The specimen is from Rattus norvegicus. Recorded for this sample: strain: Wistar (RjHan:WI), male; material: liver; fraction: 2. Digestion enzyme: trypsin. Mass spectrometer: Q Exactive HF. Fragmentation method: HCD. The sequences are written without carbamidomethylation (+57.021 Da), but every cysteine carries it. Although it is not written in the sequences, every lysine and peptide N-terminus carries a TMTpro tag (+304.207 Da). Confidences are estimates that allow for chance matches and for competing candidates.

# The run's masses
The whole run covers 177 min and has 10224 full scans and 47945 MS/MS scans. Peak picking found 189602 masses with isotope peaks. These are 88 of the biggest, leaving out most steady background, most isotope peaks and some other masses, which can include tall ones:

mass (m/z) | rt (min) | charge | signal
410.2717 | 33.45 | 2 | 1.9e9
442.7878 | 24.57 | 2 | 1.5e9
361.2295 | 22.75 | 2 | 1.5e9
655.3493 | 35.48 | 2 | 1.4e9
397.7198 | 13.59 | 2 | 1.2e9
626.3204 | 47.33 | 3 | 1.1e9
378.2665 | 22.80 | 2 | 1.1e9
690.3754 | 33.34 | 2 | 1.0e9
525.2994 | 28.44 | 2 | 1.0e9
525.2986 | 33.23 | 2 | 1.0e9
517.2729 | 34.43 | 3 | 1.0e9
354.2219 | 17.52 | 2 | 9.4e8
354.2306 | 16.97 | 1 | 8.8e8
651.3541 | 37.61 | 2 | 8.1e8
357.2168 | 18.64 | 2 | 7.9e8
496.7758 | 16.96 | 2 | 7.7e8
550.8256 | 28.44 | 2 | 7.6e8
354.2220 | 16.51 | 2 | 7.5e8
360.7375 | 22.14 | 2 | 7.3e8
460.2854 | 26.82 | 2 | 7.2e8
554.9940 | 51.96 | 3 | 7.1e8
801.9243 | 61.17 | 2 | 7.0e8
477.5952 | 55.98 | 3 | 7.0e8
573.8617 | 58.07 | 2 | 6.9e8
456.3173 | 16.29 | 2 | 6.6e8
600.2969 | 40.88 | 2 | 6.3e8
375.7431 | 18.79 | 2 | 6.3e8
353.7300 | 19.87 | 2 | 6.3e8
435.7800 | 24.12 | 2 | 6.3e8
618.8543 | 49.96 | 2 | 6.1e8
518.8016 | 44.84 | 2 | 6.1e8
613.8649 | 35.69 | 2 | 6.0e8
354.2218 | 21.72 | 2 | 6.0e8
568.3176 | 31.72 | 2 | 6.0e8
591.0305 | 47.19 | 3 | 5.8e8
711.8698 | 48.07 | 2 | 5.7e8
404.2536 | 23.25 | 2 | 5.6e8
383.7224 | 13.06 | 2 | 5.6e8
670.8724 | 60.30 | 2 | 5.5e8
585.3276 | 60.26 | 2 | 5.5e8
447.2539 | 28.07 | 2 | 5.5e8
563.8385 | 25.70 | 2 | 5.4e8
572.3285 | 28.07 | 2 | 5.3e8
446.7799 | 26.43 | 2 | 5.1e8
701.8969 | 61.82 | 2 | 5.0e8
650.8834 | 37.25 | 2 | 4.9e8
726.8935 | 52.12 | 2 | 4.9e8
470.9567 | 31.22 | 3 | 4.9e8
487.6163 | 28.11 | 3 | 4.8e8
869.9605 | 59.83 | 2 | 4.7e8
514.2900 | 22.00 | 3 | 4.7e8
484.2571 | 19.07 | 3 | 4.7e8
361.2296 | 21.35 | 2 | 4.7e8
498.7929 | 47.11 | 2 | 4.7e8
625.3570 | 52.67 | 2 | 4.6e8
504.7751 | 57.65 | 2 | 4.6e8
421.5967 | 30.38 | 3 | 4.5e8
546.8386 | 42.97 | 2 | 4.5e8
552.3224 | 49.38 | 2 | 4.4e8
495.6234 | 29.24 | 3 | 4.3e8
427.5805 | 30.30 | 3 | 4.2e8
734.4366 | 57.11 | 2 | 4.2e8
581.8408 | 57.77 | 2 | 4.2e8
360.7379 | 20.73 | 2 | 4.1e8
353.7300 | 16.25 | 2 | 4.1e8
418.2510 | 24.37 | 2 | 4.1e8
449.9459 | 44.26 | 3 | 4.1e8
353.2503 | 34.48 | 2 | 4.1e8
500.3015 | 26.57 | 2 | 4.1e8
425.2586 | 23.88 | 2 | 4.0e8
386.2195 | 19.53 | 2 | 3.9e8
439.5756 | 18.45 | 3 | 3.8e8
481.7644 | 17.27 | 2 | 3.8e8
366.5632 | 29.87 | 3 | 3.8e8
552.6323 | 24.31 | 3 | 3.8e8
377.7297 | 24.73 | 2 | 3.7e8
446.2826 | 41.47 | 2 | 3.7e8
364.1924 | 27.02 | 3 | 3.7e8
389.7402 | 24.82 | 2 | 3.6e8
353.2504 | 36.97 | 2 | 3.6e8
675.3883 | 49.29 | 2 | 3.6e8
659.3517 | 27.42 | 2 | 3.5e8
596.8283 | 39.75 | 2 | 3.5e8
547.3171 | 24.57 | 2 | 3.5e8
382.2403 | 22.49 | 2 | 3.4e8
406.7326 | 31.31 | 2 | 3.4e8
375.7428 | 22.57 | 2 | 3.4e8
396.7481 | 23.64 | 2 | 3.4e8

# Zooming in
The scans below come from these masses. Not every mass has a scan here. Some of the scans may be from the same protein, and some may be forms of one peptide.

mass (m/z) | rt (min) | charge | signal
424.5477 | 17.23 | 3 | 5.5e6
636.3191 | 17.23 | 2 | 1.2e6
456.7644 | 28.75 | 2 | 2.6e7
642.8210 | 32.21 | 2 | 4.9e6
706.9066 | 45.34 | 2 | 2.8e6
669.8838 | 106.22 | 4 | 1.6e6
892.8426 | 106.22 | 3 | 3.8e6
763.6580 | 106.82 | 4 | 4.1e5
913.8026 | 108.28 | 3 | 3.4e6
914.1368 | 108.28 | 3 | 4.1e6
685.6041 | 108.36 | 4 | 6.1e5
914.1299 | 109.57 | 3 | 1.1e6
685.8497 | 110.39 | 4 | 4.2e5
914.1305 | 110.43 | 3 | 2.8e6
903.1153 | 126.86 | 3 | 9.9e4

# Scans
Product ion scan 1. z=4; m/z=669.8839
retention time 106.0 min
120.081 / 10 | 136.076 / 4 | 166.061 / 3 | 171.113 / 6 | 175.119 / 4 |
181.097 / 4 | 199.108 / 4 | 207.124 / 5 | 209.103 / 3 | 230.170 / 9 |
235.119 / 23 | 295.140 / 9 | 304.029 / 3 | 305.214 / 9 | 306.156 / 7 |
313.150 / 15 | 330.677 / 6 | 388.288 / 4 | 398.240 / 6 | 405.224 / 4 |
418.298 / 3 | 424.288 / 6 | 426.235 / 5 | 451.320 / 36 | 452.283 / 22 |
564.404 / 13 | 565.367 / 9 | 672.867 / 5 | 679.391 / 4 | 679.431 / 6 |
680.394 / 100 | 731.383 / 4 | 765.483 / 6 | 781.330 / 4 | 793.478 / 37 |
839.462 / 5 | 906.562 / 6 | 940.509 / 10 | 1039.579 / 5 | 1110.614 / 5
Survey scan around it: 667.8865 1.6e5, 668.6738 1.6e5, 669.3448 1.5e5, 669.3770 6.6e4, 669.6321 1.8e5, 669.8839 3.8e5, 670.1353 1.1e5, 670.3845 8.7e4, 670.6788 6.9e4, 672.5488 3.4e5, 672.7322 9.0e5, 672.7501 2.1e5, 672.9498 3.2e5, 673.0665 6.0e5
Candidates:
1) FIDLIPTNLPHAVTCDIK via the M+1 peak (very strong)
From: Cytochrome P450 2C6 (Cyp2c6, P05178)
Fragment ions: 120.08: imm F | 171.11: AV internal | 181.10: PT-H2O internal | 199.11: PT internal | 207.12: PH-CO internal | 209.10: HA internal | 235.12: PH internal | 295.14: PTN-H2O internal | 305.21: intact tag | 306.16: PHA internal | 313.15: PTN internal | 405.22: PHAV internal | 424.29: a1 | 426.24: IPTN internal | 451.32: y1 | 452.28: b1 | 564.40: y2 | 565.37: b2 | 672.87: y9++ | 679.43: y3 | 680.39: b3 | 765.48: a4 | 793.48: b4 | 839.46: y4 | 906.56: b5 | 940.51: y5 | 1039.58: y6 | 1110.61: y7

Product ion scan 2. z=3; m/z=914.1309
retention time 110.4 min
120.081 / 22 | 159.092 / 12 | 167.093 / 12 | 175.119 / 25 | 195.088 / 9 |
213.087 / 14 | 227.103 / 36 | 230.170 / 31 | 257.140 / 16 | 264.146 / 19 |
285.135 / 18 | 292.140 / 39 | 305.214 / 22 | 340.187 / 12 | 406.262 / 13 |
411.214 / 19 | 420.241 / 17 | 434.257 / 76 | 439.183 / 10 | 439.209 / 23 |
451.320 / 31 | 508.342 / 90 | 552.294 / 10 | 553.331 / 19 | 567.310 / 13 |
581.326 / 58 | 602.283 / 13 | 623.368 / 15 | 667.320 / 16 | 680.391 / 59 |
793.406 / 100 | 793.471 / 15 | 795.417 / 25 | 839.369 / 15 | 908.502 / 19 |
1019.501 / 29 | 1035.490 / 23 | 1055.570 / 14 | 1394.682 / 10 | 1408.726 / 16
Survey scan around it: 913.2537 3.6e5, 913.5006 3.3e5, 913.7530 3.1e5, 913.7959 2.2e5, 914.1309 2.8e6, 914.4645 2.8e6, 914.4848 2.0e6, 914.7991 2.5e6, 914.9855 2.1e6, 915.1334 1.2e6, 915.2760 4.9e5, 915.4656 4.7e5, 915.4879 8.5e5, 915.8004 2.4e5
Candidates:
1) EFPDPEIFDPGHFLDGN[Deamidated]GK (very strong)
From: Cytochrome P450 2C6 (Cyp2c6, P05178)
Fragment ions: 120.08: imm F | 167.09: GH-CO internal | 195.09: GH internal | 213.09: PD internal | 227.10: PE internal | 257.14: HF-CO internal | 285.14: HF internal | 292.14: PGH internal | 305.21: intact tag | 340.19: PEI internal | 406.26: a1 | 434.26: b1 | 439.18: PDPE internal | 439.21: PGHF internal | 451.32: y1 | 508.34: y2 | 552.29: PGHFL internal | 553.33: a2 | 581.33: b2 | 602.28: PEIFD internal | 623.37: y3 | 667.32: PGHFLD internal | 680.39: y4 | 793.41: b4 | 795.42: y5 | 908.50: y6 | 1019.50: b6 | 1055.57: y7 | 1394.68: b9

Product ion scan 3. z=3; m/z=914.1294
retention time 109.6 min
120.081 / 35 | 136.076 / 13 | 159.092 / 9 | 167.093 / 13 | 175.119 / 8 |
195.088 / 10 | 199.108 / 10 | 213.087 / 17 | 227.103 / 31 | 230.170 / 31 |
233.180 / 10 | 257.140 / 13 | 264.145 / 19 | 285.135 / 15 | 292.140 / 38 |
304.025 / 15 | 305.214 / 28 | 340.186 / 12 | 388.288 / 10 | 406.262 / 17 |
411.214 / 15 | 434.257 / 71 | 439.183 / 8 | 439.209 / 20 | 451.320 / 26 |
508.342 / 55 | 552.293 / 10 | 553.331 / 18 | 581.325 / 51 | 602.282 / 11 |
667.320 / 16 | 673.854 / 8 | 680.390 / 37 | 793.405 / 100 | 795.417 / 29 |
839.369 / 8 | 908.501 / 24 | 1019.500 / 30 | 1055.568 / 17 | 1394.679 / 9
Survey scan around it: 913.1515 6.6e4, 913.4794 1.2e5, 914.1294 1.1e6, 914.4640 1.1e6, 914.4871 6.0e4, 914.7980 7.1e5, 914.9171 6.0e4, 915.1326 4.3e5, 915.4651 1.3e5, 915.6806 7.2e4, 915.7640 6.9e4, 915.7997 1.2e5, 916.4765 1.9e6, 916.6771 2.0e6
Same precursor as scan 2. The peaks in common include scan 2's b6, b9, y1, y2, y4, y5, y6 and y7.
Candidates:
1) EFPDPEIFDPGHFLDGN[Deamidated]GK (very strong)
From: Cytochrome P450 2C6 (Cyp2c6, P05178)
Fragment ions: 120.08: imm F | 167.09: GH-CO internal | 195.09: GH internal | 199.11: PE-CO internal | 213.09: PD internal | 227.10: PE internal | 257.14: HF-CO internal | 285.14: HF internal | 292.14: PGH internal | 305.21: intact tag | 340.19: PEI internal | 406.26: a1 | 434.26: b1 | 439.18: PDPE internal | 439.21: PGHF internal | 451.32: y1 | 508.34: y2 | 552.29: PGHFL internal | 553.33: a2 | 581.33: b2 | 602.28: PEIFD internal | 667.32: PGHFLD internal | 673.85: y10++ | 680.39: y4 | 793.41: b4 | 795.42: y5 | 908.50: y6 | 1019.50: b6 | 1055.57: y7 | 1394.68: b9

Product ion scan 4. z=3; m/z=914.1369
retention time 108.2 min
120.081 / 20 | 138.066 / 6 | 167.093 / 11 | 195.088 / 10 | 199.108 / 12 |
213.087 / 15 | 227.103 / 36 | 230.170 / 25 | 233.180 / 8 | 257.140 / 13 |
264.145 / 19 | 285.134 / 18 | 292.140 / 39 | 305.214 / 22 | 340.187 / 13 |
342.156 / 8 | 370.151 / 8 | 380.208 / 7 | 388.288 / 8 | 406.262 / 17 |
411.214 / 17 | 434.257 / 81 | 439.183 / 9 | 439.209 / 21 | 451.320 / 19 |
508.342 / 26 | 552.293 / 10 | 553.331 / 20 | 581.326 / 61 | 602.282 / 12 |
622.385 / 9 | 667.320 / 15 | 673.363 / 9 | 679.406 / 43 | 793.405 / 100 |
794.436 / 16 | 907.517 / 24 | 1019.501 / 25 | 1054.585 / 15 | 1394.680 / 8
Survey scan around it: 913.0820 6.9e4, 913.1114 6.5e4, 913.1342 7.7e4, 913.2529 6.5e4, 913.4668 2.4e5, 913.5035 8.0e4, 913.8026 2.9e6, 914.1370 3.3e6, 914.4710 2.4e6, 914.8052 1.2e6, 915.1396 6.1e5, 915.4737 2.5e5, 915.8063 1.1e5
Candidates:
1) EFPDPEIFDPGHFLDGNGK via the M+1 peak (very strong)
From: Cytochrome P450 2C6 (Cyp2c6, P05178)
Fragment ions: 120.08: imm F | 167.09: GH-CO internal | 195.09: GH internal | 199.11: PE-CO internal | 213.09: PD internal | 227.10: PE internal | 257.14: HF-CO internal | 285.13: HF internal | 292.14: PGH internal | 305.21: intact tag | 340.19: PEI internal | 342.16: GHF internal | 406.26: a1 | 434.26: b1 | 439.18: PDPE internal | 439.21: PGHF internal | 451.32: y1 | 508.34: y2 | 552.29: PGHFL internal | 553.33: a2 | 581.33: b2 | 602.28: PEIFD internal | 622.39: y3 | 667.32: PGHFLD internal | 673.36: y10++ | 679.41: y4 | 793.41: b4 | 794.44: y5 | 907.52: y6 | 1019.50: b6 | 1054.59: y7 | 1394.68: b9

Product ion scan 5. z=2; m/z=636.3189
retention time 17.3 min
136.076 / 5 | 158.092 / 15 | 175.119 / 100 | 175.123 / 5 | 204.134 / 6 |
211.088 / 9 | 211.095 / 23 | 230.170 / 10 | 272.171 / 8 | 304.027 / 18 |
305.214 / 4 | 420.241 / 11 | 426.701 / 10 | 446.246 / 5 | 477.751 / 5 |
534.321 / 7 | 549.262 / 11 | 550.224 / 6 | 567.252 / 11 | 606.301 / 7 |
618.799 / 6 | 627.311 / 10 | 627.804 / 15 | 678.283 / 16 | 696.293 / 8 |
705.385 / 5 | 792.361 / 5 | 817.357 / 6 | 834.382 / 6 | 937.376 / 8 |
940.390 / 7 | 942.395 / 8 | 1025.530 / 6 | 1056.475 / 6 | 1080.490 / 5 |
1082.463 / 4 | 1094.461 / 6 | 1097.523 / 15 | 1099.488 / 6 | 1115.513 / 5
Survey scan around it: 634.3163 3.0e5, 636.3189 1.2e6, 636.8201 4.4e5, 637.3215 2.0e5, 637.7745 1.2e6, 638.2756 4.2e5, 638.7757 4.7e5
Candidates:
1) DRENYDR (strong)
From: Probable ATP-dependent RNA helicase DDX5 (Ddx5, A0A8I6G4Y3)
Fragment ions: 136.08: imm Y | 158.09: y1-NH3 | 175.12: y1 | 305.21: intact tag | 420.24: b1 | 426.70: y6++ | 549.26: b6++ | 550.22: y4-NH3 | 567.25: y4 | 627.31: parent-H2O++ | 627.80: parent-NH3++ | 678.28: y5-H2O | 696.29: y5 | 705.39: b3 | 834.38: y6-H2O | 1080.49: b6-NH3 | 1097.52: b6

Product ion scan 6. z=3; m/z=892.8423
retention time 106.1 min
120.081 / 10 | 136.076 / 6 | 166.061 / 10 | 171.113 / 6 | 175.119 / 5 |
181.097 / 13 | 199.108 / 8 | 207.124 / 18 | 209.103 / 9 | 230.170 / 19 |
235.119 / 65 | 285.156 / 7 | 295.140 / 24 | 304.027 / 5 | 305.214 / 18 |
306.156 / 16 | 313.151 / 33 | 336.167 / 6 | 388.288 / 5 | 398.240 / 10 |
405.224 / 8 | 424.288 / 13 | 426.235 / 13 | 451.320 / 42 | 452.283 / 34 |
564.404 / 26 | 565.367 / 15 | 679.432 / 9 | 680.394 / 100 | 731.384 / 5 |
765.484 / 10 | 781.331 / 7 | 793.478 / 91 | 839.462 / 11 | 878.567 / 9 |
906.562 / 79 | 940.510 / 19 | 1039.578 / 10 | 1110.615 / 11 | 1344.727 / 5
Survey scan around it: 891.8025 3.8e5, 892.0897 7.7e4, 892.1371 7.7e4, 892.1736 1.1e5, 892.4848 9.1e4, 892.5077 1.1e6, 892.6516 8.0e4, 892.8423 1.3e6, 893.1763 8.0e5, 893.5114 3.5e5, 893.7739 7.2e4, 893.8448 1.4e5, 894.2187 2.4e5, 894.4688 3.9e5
Candidates:
1) FIDLIPTNLPHAVTCDIK via the M+1 peak (very strong)
From: Cytochrome P450 2C6 (Cyp2c6, P05178)
Fragment ions: 120.08: imm F | 171.11: AV internal | 181.10: PT-H2O internal | 199.11: PT internal | 207.12: PH-CO internal | 209.10: HA internal | 235.12: PH internal | 295.14: PTN-H2O internal | 305.21: intact tag | 306.16: PHA internal | 313.15: PTN internal | 405.22: PHAV internal | 424.29: a1 | 426.24: IPTN internal | 451.32: y1 | 452.28: b1 | 564.40: y2 | 565.37: b2 | 679.43: y3 | 680.39: b3 | 765.48: a4 | 793.48: b4 | 839.46: y4 | 878.57: a5 | 906.56: b5 | 940.51: y5 | 1039.58: y6 | 1110.62: y7 | 1344.73: y9

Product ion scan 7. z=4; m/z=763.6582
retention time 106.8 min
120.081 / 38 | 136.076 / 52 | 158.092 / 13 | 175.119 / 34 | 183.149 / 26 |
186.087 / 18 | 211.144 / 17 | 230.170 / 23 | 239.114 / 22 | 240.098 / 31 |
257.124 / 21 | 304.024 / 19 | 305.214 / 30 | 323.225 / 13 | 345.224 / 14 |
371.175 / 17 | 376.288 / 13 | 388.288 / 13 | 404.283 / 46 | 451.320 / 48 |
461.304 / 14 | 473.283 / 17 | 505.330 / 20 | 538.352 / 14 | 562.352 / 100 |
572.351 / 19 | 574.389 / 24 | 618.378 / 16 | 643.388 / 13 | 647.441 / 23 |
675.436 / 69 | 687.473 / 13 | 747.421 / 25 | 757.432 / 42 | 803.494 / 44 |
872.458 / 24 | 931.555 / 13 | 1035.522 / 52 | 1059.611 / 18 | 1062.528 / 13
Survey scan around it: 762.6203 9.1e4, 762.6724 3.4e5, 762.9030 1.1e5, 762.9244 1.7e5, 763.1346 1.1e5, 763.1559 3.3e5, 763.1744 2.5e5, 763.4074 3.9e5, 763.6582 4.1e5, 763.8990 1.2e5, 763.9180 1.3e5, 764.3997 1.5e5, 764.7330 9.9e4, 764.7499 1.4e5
Candidates:
1) VTGLQQQPLCTSVNAIYDNAVQGLR via the M+2 peak (very strong)
From: Leucine-rich repeat-containing protein 59 (Lrrc59, Q5RJR8)
Fragment ions: 136.08: imm Y | 158.09: y1-NH3 | 175.12: y1 | 183.15: PL-CO internal | 186.09: NA internal | 211.14: PL internal | 257.12: QQ internal | 305.21: intact tag | 345.22: y3 | 371.18: PLC internal | 376.29: a1 | 404.28: b1 | 473.28: y4 | 505.33: b2 | 562.35: b3 | 572.35: y5 | 643.39: y6 | 647.44: a4 | 675.44: b4 | 757.43: y7 | 803.49: b5 | 872.46: y8 | 931.56: b6 | 1035.52: y9 | 1059.61: b7

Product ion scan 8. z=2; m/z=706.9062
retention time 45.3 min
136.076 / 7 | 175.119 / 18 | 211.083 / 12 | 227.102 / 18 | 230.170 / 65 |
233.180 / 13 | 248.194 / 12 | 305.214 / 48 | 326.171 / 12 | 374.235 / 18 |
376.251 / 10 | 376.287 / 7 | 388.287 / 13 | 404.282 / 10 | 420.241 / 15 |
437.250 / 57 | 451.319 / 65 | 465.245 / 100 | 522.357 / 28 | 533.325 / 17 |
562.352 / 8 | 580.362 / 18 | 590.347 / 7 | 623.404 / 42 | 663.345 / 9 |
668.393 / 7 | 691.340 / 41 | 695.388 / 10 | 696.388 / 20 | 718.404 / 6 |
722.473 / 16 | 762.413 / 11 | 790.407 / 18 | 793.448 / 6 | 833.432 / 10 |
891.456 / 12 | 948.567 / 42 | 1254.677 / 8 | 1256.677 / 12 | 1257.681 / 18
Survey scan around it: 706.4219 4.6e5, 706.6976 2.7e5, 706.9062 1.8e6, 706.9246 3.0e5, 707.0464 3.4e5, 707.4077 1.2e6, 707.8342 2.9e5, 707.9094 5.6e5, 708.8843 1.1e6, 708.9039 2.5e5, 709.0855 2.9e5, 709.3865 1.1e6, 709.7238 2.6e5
Candidates:
1) CPEVTAK (very strong)
From: Cytochrome P450 2C6 (Cyp2c6, P05178)
Fragment ions: 227.10: PE internal | 305.21: intact tag | 326.17: PEV internal | 437.25: a1 | 451.32: y1 | 465.25: b1 | 522.36: y2 | 623.40: y3 | 663.35: a3 | 691.34: b3 | 722.47: y4 | 762.41: a4 | 790.41: b4 | 891.46: b5 | 948.57: y6

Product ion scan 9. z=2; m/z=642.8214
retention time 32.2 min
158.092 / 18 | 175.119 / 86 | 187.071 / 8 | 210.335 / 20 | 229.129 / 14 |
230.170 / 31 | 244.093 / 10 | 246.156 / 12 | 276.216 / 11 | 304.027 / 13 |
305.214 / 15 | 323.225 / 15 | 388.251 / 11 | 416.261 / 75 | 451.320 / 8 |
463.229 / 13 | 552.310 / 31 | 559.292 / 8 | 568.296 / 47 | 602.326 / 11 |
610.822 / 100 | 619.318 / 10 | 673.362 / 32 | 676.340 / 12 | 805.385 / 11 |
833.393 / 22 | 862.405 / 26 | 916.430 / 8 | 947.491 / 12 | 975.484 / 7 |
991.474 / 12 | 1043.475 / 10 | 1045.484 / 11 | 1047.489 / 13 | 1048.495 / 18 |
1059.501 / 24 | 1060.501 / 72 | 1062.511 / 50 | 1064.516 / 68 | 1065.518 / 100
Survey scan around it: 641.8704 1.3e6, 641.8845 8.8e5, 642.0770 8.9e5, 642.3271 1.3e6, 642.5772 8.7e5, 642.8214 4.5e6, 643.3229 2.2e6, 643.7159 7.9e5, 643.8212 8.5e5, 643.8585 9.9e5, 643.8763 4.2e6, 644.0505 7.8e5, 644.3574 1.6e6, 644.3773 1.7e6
Candidates:
1) M[Oxidation]CAGEGLAR (very strong)
From: Cytochrome P450 2C6 (Cyp2c6, P05178)
Fragment ions: 158.09: y1-NH3 | 175.12: y1 | 229.13: y2-NH3 | 244.09: GEG internal | 246.16: y2 | 305.21: intact tag | 416.26: y4 | 602.33: y6 | 610.82: parent-CH4SO++ | 619.32: b3-CH4SO | 673.36: y7 | 676.34: b4-CH4SO | 805.39: b5-CH4SO | 833.39: y8 | 862.41: b6-CH4SO | 975.48: b7-CH4SO

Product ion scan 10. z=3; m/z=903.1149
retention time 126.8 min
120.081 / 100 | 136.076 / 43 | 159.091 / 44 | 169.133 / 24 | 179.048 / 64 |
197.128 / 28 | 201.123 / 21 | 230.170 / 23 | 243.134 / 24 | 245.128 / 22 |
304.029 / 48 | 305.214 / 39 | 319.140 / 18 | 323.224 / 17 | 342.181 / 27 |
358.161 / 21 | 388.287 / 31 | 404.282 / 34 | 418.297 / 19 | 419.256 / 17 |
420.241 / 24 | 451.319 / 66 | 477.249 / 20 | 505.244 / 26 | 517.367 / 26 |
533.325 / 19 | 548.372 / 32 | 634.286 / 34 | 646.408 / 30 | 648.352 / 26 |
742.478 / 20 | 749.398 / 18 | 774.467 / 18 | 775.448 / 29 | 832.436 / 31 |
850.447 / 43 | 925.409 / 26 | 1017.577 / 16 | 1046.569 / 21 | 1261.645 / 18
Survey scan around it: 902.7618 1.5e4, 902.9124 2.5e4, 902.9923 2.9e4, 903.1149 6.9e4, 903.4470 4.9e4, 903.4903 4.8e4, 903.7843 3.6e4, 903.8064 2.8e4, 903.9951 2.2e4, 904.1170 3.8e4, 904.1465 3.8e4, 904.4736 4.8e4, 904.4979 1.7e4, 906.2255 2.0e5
Candidates:
1) DIDTTPVFNGFASLPPFYELC (strong)
From: Cytochrome P450 2C6 (Cyp2c6, P05178)
Fragment ions: 120.08: imm F | 136.08: imm Y | 179.05: y1 | 305.21: intact tag | 319.14: FNG internal | 342.18: PPF internal | 420.24: b1 | 505.24: PPFY internal | 533.33: b2 | 634.29: PPFYE internal | 648.35: b3 | 749.40: b4 | 832.44: b5-H2O | 850.45: b5 | 925.41: y7 | 1046.57: b7

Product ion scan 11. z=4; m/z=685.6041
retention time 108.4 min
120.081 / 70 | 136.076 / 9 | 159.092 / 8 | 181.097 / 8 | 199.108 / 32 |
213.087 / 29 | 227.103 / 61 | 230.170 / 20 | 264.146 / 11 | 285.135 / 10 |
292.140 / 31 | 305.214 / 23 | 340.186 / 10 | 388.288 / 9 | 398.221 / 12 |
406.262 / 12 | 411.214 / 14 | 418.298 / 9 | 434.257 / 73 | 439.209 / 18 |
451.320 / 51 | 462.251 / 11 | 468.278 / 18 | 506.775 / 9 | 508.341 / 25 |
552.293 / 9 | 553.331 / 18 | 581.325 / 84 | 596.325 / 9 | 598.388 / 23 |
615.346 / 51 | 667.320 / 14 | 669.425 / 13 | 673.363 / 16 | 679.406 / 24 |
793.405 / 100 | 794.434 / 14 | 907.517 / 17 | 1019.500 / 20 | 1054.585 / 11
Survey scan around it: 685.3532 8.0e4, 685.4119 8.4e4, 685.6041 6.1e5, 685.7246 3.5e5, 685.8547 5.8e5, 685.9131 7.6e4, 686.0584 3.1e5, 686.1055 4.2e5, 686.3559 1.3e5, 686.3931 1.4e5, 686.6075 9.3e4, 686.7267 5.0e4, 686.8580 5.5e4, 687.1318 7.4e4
Compared with scan 3, the neutral mass is about 0.98 Da lighter. The peaks in common include scan 3's b1, b2, b4, b6, y1 and y2. Shifted by that mass, divided by the ion's charge: that scan's y4 to 679.41, y5 to 794.43, y6 to 907.52, y7 to 1054.59, y10++ to 673.36.
Candidates:
1) EFPDPEIFDPGHFLDGNGK (very strong)
From: Cytochrome P450 2C6 (Cyp2c6, P05178)
Fragment ions: 120.08: imm F | 199.11: PE-CO internal | 213.09: PD internal | 227.10: PE internal | 285.14: HF internal | 292.14: PGH internal | 305.21: intact tag | 340.19: PEI internal | 398.22: HFL internal | 406.26: a1 | 434.26: b1 | 439.21: PGHF internal | 451.32: y1 | 508.34: y2 | 552.29: PGHFL internal | 553.33: a2 | 581.33: b2 | 596.33: y8++ | 667.32: PGHFLD internal | 673.36: y10++ | 679.41: y4 | 793.41: b4 | 794.43: y5 | 907.52: y6 | 1019.50: b6 | 1054.59: y7

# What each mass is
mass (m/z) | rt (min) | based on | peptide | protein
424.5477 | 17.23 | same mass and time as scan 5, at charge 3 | DRENYDR | Ddx5
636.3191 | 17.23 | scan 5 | DRENYDR | Ddx5
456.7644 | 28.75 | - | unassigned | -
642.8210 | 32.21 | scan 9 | M[Oxidation]CAGEGLAR | Cyp2c6
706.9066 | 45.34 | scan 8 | CPEVTAK | Cyp2c6
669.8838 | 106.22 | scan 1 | FIDLIPTNLPHAVTCDIK via the M+1 peak | Cyp2c6
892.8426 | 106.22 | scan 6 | FIDLIPTNLPHAVTCDIK via the M+1 peak | Cyp2c6
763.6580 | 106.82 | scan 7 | VTGLQQQPLCTSVNAIYDNAVQGLR via the M+2 peak | Lrrc59
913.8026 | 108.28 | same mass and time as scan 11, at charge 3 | EFPDPEIFDPGHFLDGNGK | Cyp2c6
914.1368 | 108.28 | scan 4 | EFPDPEIFDPGHFLDGNGK via the M+1 peak | Cyp2c6
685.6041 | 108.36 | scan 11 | EFPDPEIFDPGHFLDGNGK | Cyp2c6
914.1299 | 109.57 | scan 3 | EFPDPEIFDPGHFLDGN[Deamidated]GK | Cyp2c6
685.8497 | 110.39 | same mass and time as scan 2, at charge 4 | EFPDPEIFDPGHFLDGN[Deamidated]GK | Cyp2c6
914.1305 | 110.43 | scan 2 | EFPDPEIFDPGHFLDGN[Deamidated]GK | Cyp2c6
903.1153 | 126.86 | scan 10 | DIDTTPVFNGFASLPPFYELC | Cyp2c6

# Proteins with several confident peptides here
- Scans 1, 2, 3, 4, 6, 8, 9, 10 and 11: 5 peptides of Cytochrome P450 2C6 (Cyp2c6, P05178). These scans cover residues 316-322, 358-375, 400-418, 434-442 and 466-486 of its 490 residues.